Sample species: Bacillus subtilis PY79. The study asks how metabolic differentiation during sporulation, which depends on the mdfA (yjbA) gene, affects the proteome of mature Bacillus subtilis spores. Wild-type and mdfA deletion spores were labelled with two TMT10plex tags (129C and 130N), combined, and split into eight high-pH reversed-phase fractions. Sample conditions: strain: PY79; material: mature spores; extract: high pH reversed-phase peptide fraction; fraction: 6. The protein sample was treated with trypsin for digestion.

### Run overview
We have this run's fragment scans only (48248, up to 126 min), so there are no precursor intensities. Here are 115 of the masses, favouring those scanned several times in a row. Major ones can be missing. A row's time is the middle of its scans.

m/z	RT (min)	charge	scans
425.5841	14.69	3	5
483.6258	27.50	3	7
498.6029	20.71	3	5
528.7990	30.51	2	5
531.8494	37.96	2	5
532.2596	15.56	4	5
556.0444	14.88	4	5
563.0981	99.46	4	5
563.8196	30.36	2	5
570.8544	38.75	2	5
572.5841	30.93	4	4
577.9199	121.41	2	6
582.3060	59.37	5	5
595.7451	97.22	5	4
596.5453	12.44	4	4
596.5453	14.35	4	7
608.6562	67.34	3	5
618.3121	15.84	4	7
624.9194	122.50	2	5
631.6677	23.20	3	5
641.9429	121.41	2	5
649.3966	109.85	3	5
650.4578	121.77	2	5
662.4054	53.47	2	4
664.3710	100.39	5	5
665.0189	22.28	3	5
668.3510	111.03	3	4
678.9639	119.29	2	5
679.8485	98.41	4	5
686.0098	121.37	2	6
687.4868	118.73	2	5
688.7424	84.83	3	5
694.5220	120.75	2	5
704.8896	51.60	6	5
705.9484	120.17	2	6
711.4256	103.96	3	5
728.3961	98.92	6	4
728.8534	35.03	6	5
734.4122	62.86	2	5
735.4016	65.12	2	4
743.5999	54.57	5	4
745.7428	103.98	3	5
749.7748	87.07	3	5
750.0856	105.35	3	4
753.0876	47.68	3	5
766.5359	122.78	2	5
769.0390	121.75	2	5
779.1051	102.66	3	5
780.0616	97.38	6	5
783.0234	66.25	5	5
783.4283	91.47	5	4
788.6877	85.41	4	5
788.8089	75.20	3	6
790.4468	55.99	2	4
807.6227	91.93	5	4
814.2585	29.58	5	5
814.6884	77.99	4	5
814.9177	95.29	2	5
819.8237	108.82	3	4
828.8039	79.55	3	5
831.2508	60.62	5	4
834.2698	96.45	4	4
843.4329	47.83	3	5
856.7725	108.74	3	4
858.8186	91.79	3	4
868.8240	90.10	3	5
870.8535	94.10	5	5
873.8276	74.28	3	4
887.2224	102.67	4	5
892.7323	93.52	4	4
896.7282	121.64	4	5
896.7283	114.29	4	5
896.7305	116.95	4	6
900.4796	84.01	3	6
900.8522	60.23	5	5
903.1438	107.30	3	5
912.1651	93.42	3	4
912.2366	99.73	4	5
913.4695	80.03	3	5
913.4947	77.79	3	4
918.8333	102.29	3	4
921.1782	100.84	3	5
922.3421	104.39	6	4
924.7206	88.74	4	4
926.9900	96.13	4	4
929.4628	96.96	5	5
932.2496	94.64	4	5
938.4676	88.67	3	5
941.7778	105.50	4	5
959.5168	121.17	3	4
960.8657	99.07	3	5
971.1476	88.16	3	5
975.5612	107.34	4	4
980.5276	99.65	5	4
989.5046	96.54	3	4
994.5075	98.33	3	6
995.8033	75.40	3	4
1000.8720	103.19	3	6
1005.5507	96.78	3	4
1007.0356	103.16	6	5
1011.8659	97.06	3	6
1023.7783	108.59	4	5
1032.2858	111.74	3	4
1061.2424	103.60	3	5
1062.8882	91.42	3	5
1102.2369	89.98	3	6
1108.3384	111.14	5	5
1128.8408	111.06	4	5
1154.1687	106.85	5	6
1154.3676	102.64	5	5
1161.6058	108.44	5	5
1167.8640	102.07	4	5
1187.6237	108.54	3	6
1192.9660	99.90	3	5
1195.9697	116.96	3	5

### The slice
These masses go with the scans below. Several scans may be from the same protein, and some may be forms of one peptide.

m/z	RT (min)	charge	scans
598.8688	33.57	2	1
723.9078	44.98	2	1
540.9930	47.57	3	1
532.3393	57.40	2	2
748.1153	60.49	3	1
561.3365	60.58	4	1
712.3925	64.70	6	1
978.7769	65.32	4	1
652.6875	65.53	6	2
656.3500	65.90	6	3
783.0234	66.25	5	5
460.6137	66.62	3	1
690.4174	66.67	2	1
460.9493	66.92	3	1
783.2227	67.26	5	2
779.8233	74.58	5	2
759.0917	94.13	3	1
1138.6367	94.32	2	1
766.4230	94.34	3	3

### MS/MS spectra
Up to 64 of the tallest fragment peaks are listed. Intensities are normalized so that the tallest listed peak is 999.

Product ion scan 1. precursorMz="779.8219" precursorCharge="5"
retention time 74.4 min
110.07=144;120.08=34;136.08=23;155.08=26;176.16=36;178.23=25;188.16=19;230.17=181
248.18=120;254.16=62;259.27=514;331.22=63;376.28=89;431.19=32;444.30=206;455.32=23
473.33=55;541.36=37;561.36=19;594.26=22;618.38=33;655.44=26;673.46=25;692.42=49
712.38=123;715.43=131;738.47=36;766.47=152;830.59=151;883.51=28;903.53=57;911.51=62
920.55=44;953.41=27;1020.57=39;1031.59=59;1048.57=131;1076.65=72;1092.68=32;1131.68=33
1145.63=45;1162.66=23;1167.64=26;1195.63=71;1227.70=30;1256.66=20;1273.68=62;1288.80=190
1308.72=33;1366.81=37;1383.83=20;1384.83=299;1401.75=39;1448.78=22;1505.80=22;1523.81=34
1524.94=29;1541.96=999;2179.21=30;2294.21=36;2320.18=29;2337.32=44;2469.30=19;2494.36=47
Fragment ions:
110.07: immonium H
120.08: immonium F
136.08: immonium Y
155.08: PG internal
230.17: tag ion
254.16: PR internal
331.22: b1
376.28: y1
431.19: PGFE internal
444.30: b2
455.32: y2-H2O
473.33: y2
541.36: b3
594.26: PGFEY internal
712.38: PRPVFD internal
738.47: a5
766.47: b5
830.59: y3
903.53: b6
1031.59: b7
1092.68: y5
1145.63: b8
1256.66: b9-NH3
1273.68: b9
1288.80: y7
1401.75: b10
1524.94: y9-NH3
1541.96: y9
2494.36: y17
Sequence: (+229.16)-TLPPQHQNQQPGFEYLMDPRPVFDK(+229.16)PK(+229.16) [99%]

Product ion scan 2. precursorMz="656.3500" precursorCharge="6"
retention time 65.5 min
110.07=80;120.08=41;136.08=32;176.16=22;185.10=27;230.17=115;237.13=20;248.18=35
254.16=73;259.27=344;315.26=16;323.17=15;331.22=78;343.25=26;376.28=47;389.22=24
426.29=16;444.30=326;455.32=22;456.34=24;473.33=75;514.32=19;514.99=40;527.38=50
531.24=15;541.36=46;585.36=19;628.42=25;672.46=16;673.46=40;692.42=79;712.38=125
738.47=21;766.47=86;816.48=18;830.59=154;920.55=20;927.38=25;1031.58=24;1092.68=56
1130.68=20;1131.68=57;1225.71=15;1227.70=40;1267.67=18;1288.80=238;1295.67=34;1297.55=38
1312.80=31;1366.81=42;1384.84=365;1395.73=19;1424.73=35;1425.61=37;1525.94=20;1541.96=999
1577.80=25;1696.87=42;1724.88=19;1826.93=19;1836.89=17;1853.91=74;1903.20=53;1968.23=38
Fragment ions: no assignments
Sequence: unknown

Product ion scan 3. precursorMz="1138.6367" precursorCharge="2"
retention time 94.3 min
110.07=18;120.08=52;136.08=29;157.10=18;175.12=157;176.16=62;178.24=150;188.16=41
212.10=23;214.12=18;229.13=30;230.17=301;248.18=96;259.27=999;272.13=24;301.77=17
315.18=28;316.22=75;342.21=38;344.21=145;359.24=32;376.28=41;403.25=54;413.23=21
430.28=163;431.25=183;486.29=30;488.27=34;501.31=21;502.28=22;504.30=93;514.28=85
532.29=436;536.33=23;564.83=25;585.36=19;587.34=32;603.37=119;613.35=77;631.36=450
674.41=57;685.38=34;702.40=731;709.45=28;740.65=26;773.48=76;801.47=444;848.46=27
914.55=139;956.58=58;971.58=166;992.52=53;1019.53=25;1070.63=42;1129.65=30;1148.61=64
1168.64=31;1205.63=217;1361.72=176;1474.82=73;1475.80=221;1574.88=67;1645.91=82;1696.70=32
Fragment ions:
120.08: immonium F
157.10: GV internal
175.12: y1
214.12: GVG internal
229.13: y2-NH3
230.17: tag ion
272.13: AAE internal
316.22: a1
342.21: y3-NH3
344.21: b1
359.24: y3
403.25: a2
413.23: b2-H2O
430.28: y4
431.25: b2
504.30: a3
514.28: b3-H2O
532.29: b3
603.37: a4
613.35: b4-H2O
631.36: b4
674.41: a5
685.38: b5-NH3
702.40: b5
773.48: a6
801.47: b6
848.46: y8
914.55: b7
971.58: b8
992.52: y10
1148.61: y12
1205.63: y13
1361.72: y15
1574.88: b15
1645.91: b16
Sequence: (+229.16)-NSTVAVLGVGGVGSFAAEALAR with an M+1 precursor [99%]

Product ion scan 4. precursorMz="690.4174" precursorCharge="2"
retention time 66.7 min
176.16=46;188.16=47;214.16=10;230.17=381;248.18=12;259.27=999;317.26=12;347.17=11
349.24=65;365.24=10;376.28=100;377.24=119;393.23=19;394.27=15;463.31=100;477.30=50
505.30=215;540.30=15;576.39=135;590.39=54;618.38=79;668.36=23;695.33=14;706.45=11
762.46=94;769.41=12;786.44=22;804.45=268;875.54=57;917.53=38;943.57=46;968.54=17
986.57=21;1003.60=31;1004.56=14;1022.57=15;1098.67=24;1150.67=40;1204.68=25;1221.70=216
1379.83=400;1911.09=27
Fragment ions:
230.17: tag ion
349.24: a1
376.28: y1
377.24: b1
463.31: y2
477.30: a2
505.30: b2
576.39: y3
590.39: a3
618.38: b3
762.46: y5
786.44: b5-H2O
804.45: b5
875.54: y6
917.53: b6
986.57: y7-NH3
1003.60: y7
1004.56: b7
1379.83: precursor
Sequence: (+229.16)-FQIADISK(+229.16) [99%]

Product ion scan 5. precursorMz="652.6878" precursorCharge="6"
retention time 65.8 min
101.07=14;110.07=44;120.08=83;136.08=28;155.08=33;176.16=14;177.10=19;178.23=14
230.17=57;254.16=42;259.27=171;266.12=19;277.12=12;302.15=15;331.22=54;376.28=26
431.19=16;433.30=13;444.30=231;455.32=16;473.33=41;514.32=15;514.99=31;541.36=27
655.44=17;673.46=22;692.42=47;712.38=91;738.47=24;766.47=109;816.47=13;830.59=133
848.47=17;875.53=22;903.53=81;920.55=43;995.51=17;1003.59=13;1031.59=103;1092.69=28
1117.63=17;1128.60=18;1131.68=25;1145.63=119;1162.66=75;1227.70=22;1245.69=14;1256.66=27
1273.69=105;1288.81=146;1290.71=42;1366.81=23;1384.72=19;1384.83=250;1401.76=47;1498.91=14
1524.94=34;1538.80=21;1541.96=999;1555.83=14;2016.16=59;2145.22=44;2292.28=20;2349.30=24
Against scan 1, the neutral mass is about 16.01 Da heavier. Recurring here: that scan's b9, b10, y1, y2, y3, y5, y7 and y9.
Fragment ions:
101.07: immonium Q
110.07: immonium H
120.08: immonium F
136.08: immonium Y
155.08: PG internal
230.17: tag ion
254.16: PR internal
266.12: QH internal
277.12: FE internal
302.15: PGF internal
331.22: b1
376.28: y1
431.19: PGFE internal
444.30: b2
455.32: y2-H2O
473.33: y2
541.36: b3
712.38: PRPVFD internal
738.47: a5
766.47: b5
830.59: y3
875.53: a6
903.53: b6
1003.59: a7
1031.59: b7
1092.69: y5
1117.63: a8
1128.60: b8-NH3
1145.63: b8
1245.69: a9
1256.66: b9-NH3
1273.69: b9
1288.81: y7
1384.72: b10-NH3
1401.76: b10
1524.94: y9-NH3
1538.80: b12-NH3
1541.96: y9
1555.83: b12
2016.16: y13-CH4SO
2145.22: y14-CH4SO
2292.28: y15-CH4SO
2349.30: y16-CH4SO
Sequence: (+229.16)-TLPPQHQNQQPGFEYLM(+15.99)DPRPVFDK(+229.16)PK(+229.16) [99%]

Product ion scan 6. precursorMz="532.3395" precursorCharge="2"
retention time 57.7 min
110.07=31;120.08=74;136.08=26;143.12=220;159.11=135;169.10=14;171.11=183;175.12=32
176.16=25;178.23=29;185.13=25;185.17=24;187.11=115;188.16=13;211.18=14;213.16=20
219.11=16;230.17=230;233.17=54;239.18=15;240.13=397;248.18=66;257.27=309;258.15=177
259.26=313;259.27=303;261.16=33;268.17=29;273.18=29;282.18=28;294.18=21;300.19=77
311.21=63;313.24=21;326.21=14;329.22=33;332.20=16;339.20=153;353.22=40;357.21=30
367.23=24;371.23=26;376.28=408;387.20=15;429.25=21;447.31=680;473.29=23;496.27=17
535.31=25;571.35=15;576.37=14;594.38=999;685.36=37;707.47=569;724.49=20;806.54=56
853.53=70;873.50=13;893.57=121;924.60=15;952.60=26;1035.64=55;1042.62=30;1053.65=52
Fragment ions:
120.08: immonium F
143.12: a2
159.11: VS-CO internal
169.10: VS-H2O internal
171.11: b2
185.17: VL-CO internal
187.11: VS internal
213.16: VL internal
219.11: FA internal
230.17: tag ion
233.17: LF-CO internal
240.13: b3-H2O
258.15: b3
261.16: LF internal
282.18: SVL-H2O internal
300.19: SVL internal
329.22: a4
332.20: LFA internal
339.20: b4-H2O
357.21: b4
376.28: y1
447.31: y2
576.37: y3-H2O
594.38: y3
707.47: y4
806.54: y5
893.57: y6
Sequence: AVSVLFAK(+229.16) [99%]

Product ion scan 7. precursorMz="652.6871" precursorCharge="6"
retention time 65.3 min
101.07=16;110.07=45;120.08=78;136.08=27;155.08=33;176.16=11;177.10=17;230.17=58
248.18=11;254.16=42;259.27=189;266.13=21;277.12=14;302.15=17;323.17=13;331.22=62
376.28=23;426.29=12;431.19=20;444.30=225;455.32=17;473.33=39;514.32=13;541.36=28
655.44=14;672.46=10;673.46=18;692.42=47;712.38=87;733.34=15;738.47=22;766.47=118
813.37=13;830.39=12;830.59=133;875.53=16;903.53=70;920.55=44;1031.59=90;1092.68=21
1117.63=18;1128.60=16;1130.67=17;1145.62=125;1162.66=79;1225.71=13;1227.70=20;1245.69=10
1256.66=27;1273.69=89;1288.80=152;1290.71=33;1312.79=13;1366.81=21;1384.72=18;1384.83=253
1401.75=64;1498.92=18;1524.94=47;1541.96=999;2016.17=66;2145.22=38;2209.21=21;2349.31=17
Same precursor as scan 5. The peaks in common include that scan's b9, b10, y1, y2, y3, y5, y7 and y9.
Fragment ions:
101.07: immonium Q
110.07: immonium H
120.08: immonium F
136.08: immonium Y
155.08: PG internal
230.17: tag ion
254.16: PR internal
266.13: QH internal
277.12: FE internal
302.15: PGF internal
323.17: PPQ internal
331.22: b1
376.28: y1
426.29: b2-H2O
431.19: PGFE internal
444.30: b2
455.32: y2-H2O
473.33: y2
541.36: b3
712.38: PRPVFD internal
733.34: PQHQNQ internal
738.47: a5
766.47: b5
830.59: y3
875.53: a6
903.53: b6
1031.59: b7
1092.68: y5
1117.63: a8
1128.60: b8-NH3
1145.62: b8
1245.69: a9
1256.66: b9-NH3
1273.69: b9
1288.80: y7
1384.72: b10-NH3
1401.75: b10
1524.94: y9-NH3
1541.96: y9
2016.17: y13-CH4SO
2145.22: y14-CH4SO
2209.21: y14
2349.31: y16-CH4SO
Sequence: (+229.16)-TLPPQHQNQQPGFEYLM(+15.99)DPRPVFDK(+229.16)PK(+229.16) [99%]

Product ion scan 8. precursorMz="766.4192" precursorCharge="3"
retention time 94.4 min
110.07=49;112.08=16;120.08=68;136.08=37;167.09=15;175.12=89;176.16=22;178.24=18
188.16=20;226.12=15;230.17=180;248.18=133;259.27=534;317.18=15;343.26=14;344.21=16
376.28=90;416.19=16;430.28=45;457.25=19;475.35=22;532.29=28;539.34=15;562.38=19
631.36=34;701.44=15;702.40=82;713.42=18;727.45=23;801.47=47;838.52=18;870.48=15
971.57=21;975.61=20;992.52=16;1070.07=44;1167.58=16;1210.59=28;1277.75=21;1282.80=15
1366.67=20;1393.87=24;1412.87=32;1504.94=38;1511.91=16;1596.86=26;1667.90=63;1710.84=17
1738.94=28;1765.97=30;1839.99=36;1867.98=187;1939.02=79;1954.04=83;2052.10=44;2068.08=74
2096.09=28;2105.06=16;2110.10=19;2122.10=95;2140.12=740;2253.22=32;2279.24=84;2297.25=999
Fragment ions: no assignments
Sequence: no confident match

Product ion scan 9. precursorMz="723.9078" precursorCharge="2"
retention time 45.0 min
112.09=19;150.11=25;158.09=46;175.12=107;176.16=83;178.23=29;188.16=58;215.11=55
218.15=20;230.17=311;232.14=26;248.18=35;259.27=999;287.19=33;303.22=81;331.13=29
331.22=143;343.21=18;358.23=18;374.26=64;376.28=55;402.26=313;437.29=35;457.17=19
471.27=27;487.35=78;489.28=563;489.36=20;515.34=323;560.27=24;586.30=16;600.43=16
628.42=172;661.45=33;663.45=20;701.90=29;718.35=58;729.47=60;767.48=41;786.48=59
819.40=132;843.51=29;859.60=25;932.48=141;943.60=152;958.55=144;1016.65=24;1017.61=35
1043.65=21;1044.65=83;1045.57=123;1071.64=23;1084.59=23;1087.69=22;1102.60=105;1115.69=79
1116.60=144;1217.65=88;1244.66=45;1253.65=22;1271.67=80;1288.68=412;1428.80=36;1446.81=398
Fragment ions:
112.09: immonium R-NH3
158.09: y1-NH3
175.12: y1
215.11: y2-NH3
230.17: tag ion
232.14: y2
303.22: a1
331.13: TGGD internal
331.22: b1
374.26: a2
402.26: b2
471.27: y5-H2O
487.35: a3
489.28: y5
515.34: b3
586.30: y6-H2O
600.43: a4
628.42: b4
718.35: y8
729.47: b5
819.40: y9
843.51: b7
932.48: y10
958.55: b8
1045.57: b9
1084.59: b10-H2O
1102.60: b10
1116.60: y12
1446.81: precursor
Sequence: (+229.16)-TAIITGGDSGIGR [99%]

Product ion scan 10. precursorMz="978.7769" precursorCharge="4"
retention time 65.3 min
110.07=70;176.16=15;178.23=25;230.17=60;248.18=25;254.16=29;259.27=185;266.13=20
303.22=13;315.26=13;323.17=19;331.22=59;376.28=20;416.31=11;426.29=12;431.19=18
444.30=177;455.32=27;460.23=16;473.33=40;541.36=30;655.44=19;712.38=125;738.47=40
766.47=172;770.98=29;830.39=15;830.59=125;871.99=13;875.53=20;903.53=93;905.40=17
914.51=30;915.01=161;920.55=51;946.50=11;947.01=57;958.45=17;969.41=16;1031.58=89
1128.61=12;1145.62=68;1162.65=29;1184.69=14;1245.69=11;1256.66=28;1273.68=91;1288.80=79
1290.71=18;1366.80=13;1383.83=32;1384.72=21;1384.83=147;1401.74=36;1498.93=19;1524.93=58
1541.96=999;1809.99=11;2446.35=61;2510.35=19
Fragment ions:
110.07: immonium H
230.17: tag ion
254.16: PR internal
266.13: QH internal
303.22: a1
323.17: PPQ internal
331.22: b1
376.28: y1
416.31: a2
426.29: b2-H2O
431.19: PGFE internal
444.30: b2
455.32: y2-H2O
460.23: PPQH internal
473.33: y2
541.36: b3
712.38: PRPVFD internal
738.47: a5
766.47: b5
830.59: y3
875.53: a6
903.53: b6
1031.58: b7
1128.61: b8-NH3
1145.62: b8
1245.69: a9
1256.66: b9-NH3
1273.68: b9
1288.80: y7
1384.72: b10-NH3
1401.74: b10
1524.93: y9-NH3
1541.96: y9
2446.35: y17-CH4SO
2510.35: y17
Sequence: (+229.16)-TLPPQHQNQQPGFEYLM(+15.99)DPRPVFDK(+229.16)PK(+229.16) with an M+1 precursor [65%]; (+229.16)-TLPPQHQNQQP(+15.99)GFEYLMDPRPVFDK(+229.16)PK(+229.16) with an M+1 precursor [35%]
The site of the modification is ambiguous.

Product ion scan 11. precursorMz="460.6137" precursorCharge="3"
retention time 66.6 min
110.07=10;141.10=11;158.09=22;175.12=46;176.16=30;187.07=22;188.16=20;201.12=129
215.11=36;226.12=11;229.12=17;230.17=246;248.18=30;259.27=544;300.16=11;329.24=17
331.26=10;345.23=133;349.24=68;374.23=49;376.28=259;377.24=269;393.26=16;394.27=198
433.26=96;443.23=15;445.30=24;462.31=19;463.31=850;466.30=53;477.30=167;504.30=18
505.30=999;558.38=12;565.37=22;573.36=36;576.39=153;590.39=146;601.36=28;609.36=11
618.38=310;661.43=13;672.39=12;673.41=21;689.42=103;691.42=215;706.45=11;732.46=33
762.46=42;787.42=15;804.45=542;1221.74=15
The same neutral mass as scan 4, at another charge and at about the same time. Shared peaks include that scan's b1, b2, b3, b5, y1, y2, y3 and y5.
Fragment ions:
187.07: AD internal
201.12: IS internal
229.12: DI internal
230.17: tag ion
300.16: IAD internal
349.24: a1
376.28: y1
377.24: b1
445.30: y2-H2O
463.31: y2
477.30: a2
505.30: b2
558.38: y3-H2O
576.39: y3
590.39: a3
601.36: b3-NH3
618.38: b3
661.43: a4
672.39: b4-NH3
673.41: y4-H2O
689.42: b4
691.42: y4
762.46: y5
787.42: b5-NH3
804.45: b5
Sequence: (+229.16)-FQIADISK(+229.16) [99%]

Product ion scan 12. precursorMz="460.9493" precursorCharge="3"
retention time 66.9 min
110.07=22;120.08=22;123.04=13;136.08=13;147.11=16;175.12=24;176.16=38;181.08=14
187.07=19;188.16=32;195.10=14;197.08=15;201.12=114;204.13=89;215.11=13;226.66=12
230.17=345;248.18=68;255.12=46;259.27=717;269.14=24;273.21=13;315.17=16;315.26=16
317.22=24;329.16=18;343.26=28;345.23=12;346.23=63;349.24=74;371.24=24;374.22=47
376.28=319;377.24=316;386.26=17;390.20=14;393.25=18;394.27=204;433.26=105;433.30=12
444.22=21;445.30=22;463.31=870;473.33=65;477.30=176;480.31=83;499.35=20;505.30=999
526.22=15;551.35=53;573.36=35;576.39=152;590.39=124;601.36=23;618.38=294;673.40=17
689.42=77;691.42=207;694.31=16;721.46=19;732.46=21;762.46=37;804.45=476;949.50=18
Fragment ions:
120.08: immonium F
187.07: AD internal
201.12: IS internal
230.17: tag ion
349.24: a1
376.28: y1
377.24: b1
445.30: y2-H2O
463.31: y2
477.30: a2
505.30: b2
576.39: y3
590.39: a3
601.36: b3-NH3
618.38: b3
673.40: y4-H2O
689.42: b4
691.42: y4
762.46: y5
804.45: b5
Sequence: (+229.16)-FQIADISK(+229.16) with an M+1 precursor [99%]

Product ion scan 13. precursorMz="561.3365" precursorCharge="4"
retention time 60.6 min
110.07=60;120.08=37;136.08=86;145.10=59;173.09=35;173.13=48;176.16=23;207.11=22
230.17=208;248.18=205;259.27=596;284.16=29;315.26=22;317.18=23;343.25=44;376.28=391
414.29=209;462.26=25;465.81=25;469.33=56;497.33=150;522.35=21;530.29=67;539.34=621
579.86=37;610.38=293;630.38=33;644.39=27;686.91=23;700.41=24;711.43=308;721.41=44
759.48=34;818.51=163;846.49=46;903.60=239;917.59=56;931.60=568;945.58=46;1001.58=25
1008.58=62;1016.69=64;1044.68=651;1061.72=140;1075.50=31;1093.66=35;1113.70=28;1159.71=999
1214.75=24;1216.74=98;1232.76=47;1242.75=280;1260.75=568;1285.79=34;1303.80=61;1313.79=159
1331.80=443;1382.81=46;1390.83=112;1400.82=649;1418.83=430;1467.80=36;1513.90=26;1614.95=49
Fragment ions:
136.08: immonium Y
145.10: TA-CO internal
173.09: TA internal
230.17: tag ion
376.28: y1
539.34: y2
610.38: y3
711.43: y4
818.51: b4
903.60: a5
931.60: b5
1016.69: a6
1044.68: b6
1159.71: b7
1242.75: b8-H2O
1303.80: a9
1313.79: b9-H2O
1331.80: b9
1390.83: a10
1400.82: b10-H2O
1418.83: b10
1513.90: b11-H2O
1614.95: b12-H2O
Sequence: (+229.16)-K(+229.16)GSSIIN(+0.98)TASITAYK(+229.16) [98%]

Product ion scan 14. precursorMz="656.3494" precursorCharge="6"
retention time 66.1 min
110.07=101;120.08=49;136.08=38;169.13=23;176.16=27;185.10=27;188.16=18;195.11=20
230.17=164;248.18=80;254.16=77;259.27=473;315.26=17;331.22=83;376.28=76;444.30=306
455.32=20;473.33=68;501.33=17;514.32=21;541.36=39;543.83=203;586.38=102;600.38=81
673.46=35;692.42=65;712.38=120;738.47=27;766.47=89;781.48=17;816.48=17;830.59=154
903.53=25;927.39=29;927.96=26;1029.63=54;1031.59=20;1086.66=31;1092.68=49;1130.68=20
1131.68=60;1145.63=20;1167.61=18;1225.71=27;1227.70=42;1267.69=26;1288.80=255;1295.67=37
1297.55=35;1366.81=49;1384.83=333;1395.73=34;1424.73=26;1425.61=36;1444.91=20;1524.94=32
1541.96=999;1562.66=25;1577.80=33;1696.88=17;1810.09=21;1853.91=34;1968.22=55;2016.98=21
Fragment ions: no assignments
Sequence: unknown

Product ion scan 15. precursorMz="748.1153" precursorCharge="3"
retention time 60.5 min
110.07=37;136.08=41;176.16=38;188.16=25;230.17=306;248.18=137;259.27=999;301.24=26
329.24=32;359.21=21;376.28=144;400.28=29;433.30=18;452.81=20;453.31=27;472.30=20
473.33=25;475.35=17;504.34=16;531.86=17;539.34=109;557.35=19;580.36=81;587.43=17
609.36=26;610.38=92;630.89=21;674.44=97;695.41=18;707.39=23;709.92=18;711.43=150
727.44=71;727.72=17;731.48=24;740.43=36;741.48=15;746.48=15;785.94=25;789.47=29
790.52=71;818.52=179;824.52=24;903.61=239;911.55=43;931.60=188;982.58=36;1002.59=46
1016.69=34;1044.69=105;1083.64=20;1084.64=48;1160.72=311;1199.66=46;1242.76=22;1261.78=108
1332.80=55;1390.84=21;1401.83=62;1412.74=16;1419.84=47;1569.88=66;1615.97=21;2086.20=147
The same neutral mass as scan 13, at another charge and at about the same time. Recurring here: scan 13's b4, b5, b6, y1, y2, y3 and y4.
Fragment ions:
136.08: immonium Y
230.17: tag ion
376.28: y1
539.34: y2
580.36: b7++
587.43: b1
610.38: y3
630.89: b8++
709.92: b10++
711.43: y4
731.48: b3
790.52: a4
818.52: b4
824.52: y5
903.61: a5
911.55: y6
931.60: b5
982.58: y7
1016.69: a6
1044.69: b6
1083.64: y8
1242.76: b8-H2O
Sequence: (+229.16)-K(+229.16)GSSIIN(+0.98)TASITAYK(+229.16) [99%]

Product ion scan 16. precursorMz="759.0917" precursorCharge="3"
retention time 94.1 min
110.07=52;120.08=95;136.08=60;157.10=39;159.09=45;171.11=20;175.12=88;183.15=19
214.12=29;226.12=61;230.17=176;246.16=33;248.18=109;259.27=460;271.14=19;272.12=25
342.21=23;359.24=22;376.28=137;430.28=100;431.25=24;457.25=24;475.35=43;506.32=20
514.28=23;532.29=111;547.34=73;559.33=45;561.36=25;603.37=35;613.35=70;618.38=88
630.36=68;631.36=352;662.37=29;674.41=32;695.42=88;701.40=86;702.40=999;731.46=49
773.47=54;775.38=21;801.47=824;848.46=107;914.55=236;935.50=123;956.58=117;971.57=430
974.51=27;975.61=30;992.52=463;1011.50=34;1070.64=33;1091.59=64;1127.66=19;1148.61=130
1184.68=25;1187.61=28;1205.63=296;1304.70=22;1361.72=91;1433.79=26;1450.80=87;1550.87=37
Fragment ions:
120.08: immonium F
157.10: GV internal
171.11: VA internal
175.12: y1
214.12: GVG internal
230.17: tag ion
246.16: y2
271.14: GVGG internal
272.12: AAE internal
342.21: y3-NH3
359.24: y3
430.28: y4
431.25: b2
514.28: b3-H2O
532.29: b3
559.33: y5
603.37: a4
613.35: b4-H2O
630.36: y6
631.36: b4
674.41: a5
701.40: y7
702.40: b5
773.47: a6
801.47: b6
848.46: y8
914.55: b7
935.50: y9
971.57: b8
974.51: y10-H2O
992.52: y10
1070.64: b9
1091.59: y11
1127.66: b10
1148.61: y12
1184.68: b11
1187.61: y13-H2O
1205.63: y13
1304.70: y14
1361.72: y15
Sequence: (+229.16)-NSTVAVLGVGGVGSFAAEALAR [99%]

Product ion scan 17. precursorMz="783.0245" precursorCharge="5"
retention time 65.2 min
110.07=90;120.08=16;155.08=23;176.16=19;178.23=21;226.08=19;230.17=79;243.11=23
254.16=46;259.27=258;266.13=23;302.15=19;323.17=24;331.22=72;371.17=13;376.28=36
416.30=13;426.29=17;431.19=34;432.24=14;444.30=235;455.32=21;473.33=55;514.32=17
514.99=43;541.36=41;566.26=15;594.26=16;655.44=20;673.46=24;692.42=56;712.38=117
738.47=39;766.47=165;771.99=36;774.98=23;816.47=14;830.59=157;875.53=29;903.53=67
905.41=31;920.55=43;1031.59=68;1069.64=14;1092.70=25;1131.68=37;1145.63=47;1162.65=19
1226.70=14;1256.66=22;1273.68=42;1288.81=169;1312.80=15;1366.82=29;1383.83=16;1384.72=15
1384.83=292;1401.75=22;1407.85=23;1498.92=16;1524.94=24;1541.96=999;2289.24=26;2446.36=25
The same neutral mass as scan 5, in a different charge state. The peaks in common include that scan's b8, b9, b10, y1, y2, y3, y7 and y9.
Fragment ions:
110.07: immonium H
120.08: immonium F
155.08: PG internal
230.17: tag ion
243.11: QN internal
254.16: PR internal
266.13: QH internal
302.15: PGF internal
323.17: PPQ internal
331.22: b1
371.17: QNQ internal
376.28: y1
426.29: b2-H2O
431.19: PGFE internal
444.30: b2
455.32: y2-H2O
473.33: y2
541.36: b3
594.26: PGFEY internal
712.38: PRPVFD internal
738.47: a5
766.47: b5
830.59: y3
875.53: a6
903.53: b6
1031.59: b7
1145.63: b8
1256.66: b9-NH3
1273.68: b9
1288.81: y7
1384.72: b10-NH3
1401.75: b10
1524.94: y9-NH3
1541.96: y9
2446.36: y17-CH4SO
Sequence: (+229.16)-TLPPQHQNQQPGFEYLM(+15.99)DPRPVFDK(+229.16)PK(+229.16) [98%]

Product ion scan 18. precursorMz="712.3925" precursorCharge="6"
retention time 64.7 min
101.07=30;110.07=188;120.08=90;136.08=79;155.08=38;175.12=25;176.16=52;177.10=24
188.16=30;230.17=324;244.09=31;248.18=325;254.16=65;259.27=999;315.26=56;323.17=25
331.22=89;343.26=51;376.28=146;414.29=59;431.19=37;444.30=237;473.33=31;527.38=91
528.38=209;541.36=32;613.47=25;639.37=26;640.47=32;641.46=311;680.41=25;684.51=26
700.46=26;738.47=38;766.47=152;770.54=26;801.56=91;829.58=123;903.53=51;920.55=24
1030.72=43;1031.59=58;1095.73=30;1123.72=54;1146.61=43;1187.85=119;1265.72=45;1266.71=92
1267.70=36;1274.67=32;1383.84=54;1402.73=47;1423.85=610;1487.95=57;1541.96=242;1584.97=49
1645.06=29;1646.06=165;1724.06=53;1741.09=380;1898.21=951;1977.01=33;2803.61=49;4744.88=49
Against scan 17, this peptide measures about 358.23 Da heavier. Shared peaks include that scan's b1, b2, b3, b5, b6, b7 and y1.
Fragment ions:
101.07: immonium Q
110.07: immonium H
120.08: immonium F
136.08: immonium Y
230.17: tag ion
331.22: b1
376.28: y1
444.30: b2
541.36: b3
738.47: a5
766.47: b5
903.53: b6
1031.59: b7
1146.61: b8
1187.85: y4
1274.67: b9
1402.73: b10
1646.06: y8
2803.61: y18-CH4SO
Sequence: (+229.16)-TLPPQHQN(+0.98)QQPGFEYLM(+15.99)DPRPVFDK(+229.16)PK(+229.16)K(+229.16) [75%]; (+229.16)-TLPPQHQN(+0.98)QQP(+15.99)GFEYLMDPRPVFDK(+229.16)PK(+229.16)K(+229.16) [10%]; something unlisted [15%]
The site of the modification is ambiguous.

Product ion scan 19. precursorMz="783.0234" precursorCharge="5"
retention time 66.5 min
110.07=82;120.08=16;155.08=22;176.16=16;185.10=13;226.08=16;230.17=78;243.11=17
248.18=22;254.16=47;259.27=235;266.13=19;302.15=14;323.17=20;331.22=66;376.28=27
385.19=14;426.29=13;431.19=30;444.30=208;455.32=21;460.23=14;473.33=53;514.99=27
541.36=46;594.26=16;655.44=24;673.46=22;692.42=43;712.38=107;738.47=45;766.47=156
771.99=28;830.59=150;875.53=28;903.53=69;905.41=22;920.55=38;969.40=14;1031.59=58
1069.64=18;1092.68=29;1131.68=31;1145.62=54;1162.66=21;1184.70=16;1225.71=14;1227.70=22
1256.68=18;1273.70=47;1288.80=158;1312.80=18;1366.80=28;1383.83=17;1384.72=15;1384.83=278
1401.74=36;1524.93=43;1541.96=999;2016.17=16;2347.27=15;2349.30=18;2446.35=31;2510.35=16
The same neutral mass as scan 7, at another charge. Shared peaks include that scan's b9, b10, y1, y2, y3, y5, y7 and y9.
Fragment ions:
110.07: immonium H
120.08: immonium F
155.08: PG internal
230.17: tag ion
243.11: QN internal
254.16: PR internal
266.13: QH internal
302.15: PGF internal
323.17: PPQ internal
331.22: b1
376.28: y1
426.29: b2-H2O
431.19: PGFE internal
444.30: b2
455.32: y2-H2O
460.23: PPQH internal
473.33: y2
541.36: b3
594.26: PGFEY internal
712.38: PRPVFD internal
738.47: a5
766.47: b5
830.59: y3
875.53: a6
903.53: b6
1031.59: b7
1092.68: y5
1145.62: b8
1273.70: b9
1288.80: y7
1384.72: b10-NH3
1401.74: b10
1524.93: y9-NH3
1541.96: y9
2016.17: y13-CH4SO
2349.30: y16-CH4SO
2446.35: y17-CH4SO
2510.35: y17
Sequence: (+229.16)-TLPPQHQNQQPGFEYLM(+15.99)DPRPVFDK(+229.16)PK(+229.16) [98%]

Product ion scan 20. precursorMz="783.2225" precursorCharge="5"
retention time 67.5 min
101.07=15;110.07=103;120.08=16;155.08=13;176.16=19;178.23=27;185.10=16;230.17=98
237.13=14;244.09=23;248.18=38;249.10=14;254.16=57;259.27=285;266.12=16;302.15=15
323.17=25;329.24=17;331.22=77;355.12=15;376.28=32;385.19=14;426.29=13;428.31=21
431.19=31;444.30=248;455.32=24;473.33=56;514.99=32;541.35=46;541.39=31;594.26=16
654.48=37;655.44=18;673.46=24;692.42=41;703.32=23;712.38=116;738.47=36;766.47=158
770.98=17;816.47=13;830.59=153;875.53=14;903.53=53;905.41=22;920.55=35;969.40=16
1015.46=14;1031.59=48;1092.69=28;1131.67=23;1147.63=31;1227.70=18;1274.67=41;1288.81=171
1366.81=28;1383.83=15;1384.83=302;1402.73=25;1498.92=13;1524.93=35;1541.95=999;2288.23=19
Fragment ions:
101.07: immonium Q
110.07: immonium H
120.08: immonium F
155.08: PG internal
230.17: tag ion
244.09: QN(+0.98) internal
254.16: PR internal
266.12: QH internal
302.15: PGF internal
323.17: PPQ internal
331.22: b1
376.28: y1
426.29: b2-H2O
431.19: PGFE internal
444.30: b2
455.32: y2-H2O
473.33: y2
541.35: b3
594.26: PGFEY internal
703.32: PPQHQN(+0.98) internal
712.38: PRPVFD internal
738.47: a5
766.47: b5
830.59: y3
875.53: a6
903.53: b6
1031.59: b7
1092.69: y5
1274.67: b9
1288.81: y7
1402.73: b10
1524.93: y9-NH3
1541.95: y9
Sequence: (+229.16)-TLPPQHQN(+0.98)QQPGFEYLM(+15.99)DPRPVFDK(+229.16)PK(+229.16) [50%]; (+229.16)-TLPPQHQNQ(+0.98)QPGFEYLM(+15.99)DPRPVFDK(+229.16)PK(+229.16) [25%]; (+229.16)-TLPPQHQN(+0.98)QQP(+15.99)GFEYLMDPRPVFDK(+229.16)PK(+229.16) [20%]
The site of the modification is ambiguous.

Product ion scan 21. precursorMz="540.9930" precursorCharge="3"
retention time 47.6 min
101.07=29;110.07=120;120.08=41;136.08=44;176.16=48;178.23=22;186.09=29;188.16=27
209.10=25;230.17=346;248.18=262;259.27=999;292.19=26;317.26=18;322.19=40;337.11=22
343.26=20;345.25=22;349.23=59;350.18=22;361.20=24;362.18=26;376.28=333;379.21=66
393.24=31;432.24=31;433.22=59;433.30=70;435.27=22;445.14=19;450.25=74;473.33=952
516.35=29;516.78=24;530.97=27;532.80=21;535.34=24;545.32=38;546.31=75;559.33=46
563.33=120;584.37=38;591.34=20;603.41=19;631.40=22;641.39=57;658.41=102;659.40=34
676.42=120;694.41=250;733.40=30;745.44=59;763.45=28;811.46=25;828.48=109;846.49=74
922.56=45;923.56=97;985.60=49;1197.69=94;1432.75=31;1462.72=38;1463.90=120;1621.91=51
Fragment ions:
101.07: a1
110.07: immonium H
186.09: GQ internal
209.10: HA internal
230.17: tag ion
322.19: LHA internal
361.20: b3-H2O
362.18: b3-NH3
376.28: y1
379.21: b3
432.24: b4-H2O
433.22: b4-NH3
435.27: LHAL internal
450.25: b4
473.33: y2
535.34: a5
545.32: b5-H2O
546.31: b5-NH3
563.33: b5
584.37: y3-NH3
641.39: y4-NH3
658.41: y4
676.42: b6
745.44: b7-H2O
763.45: b7
846.49: b8-H2O
Sequence: QLHALLSTVGQPK(+229.16) [99%]

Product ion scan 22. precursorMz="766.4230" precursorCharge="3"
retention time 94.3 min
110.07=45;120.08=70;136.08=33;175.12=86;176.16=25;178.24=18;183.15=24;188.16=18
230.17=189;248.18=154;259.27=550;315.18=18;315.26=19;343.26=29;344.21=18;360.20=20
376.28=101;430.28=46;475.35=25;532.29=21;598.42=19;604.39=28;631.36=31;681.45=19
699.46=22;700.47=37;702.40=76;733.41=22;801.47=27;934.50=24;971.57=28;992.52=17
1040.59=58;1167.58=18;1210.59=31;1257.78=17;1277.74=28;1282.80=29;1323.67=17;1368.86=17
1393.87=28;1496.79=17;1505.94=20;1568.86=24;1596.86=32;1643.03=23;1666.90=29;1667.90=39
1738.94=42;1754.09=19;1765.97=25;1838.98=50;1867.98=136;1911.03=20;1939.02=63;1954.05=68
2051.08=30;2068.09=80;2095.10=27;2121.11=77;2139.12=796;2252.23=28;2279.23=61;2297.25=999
Fragment ions: no assignments
Sequence: no confident match

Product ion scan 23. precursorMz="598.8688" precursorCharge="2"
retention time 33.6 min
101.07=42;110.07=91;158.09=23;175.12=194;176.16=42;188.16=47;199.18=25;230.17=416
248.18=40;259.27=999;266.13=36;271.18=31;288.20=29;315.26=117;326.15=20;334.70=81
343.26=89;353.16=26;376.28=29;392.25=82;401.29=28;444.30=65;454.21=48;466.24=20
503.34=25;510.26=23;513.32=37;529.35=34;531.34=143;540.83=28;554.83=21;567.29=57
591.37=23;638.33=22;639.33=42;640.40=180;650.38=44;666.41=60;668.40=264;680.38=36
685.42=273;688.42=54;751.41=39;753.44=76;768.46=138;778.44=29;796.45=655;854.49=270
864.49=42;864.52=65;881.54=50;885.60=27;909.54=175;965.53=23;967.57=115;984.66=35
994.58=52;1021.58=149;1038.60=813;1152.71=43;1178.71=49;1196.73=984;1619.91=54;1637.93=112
Fragment ions:
101.07: immonium Q
110.07: immonium H
158.09: y1-NH3
175.12: y1
230.17: tag ion
271.18: y2-NH3
288.20: y2
315.26: a1
326.15: TSH internal
334.70: b4++
343.26: b1
353.16: SHQ internal
401.29: y3
444.30: b2
454.21: TSHQ internal
466.24: SHQL internal
503.34: a3
513.32: b3-H2O
529.35: y4
531.34: b3
640.40: a4
650.38: b4-H2O
666.41: y5
668.40: b4
753.44: y6
768.46: a5
778.44: b5-H2O
796.45: b5
854.49: y7
881.54: a6
909.54: b6
1196.73: precursor
Sequence: (+229.16)-ITSHQLIR [99%]

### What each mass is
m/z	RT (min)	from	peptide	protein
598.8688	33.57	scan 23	(+229.16)-ITSHQLIR	yhxC
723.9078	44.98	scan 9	(+229.16)-TAIITGGDSGIGR	yhxC
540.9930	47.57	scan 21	QLHALLSTVGQPK(+229.16)	tcdA
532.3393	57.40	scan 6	AVSVLFAK(+229.16)	yhxC
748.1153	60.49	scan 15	(+229.16)-K(+229.16)GSSIIN(+0.98)TASITAYK(+229.16)	yhxC
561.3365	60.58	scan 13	(+229.16)-K(+229.16)GSSIIN(+0.98)TASITAYK(+229.16)	yhxC
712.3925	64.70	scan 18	(+229.16)-TLPPQHQN(+0.98)QQPGFEYLM(+15.99)DPRPVFDK(+229.16)PK(+229.16)K(+229.16) (site uncertain)	yhxC
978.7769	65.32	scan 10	(+229.16)-TLPPQHQNQQPGFEYLM(+15.99)DPRPVFDK(+229.16)PK(+229.16) with an M+1 precursor (site uncertain)	yhxC
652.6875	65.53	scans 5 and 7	(+229.16)-TLPPQHQNQQPGFEYLM(+15.99)DPRPVFDK(+229.16)PK(+229.16)	yhxC
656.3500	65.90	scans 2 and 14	not assigned	-
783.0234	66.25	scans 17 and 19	(+229.16)-TLPPQHQNQQPGFEYLM(+15.99)DPRPVFDK(+229.16)PK(+229.16)	yhxC
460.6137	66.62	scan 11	(+229.16)-FQIADISK(+229.16)	tcdA
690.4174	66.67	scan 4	(+229.16)-FQIADISK(+229.16)	tcdA
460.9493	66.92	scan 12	(+229.16)-FQIADISK(+229.16) with an M+1 precursor	tcdA
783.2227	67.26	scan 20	(+229.16)-TLPPQHQN(+0.98)QQPGFEYLM(+15.99)DPRPVFDK(+229.16)PK(+229.16) (site uncertain)	yhxC
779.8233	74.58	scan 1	(+229.16)-TLPPQHQNQQPGFEYLMDPRPVFDK(+229.16)PK(+229.16)	yhxC
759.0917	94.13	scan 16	(+229.16)-NSTVAVLGVGGVGSFAAEALAR	tcdA
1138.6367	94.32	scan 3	(+229.16)-NSTVAVLGVGGVGSFAAEALAR with an M+1 precursor	tcdA
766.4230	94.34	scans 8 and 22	not assigned	-

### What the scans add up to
- Scans 1, 5, 6, 7, 9, 10, 13, 15, 17, 18, 19, 20 and 23: 6 peptides of Uncharacterized oxidoreductase YhxC (yhxC, P40397). These scans cover residues 8-35, 43-63, 139-146 and 168-182 of its 285 residues.
- Scans 3, 4, 11, 12, 16 and 21: 3 peptides of tRNA threonylcarbamoyladenosine dehydratase (tcdA, O32037). These scans cover residues 22-43, 65-77 and 156-163 of its 254 residues.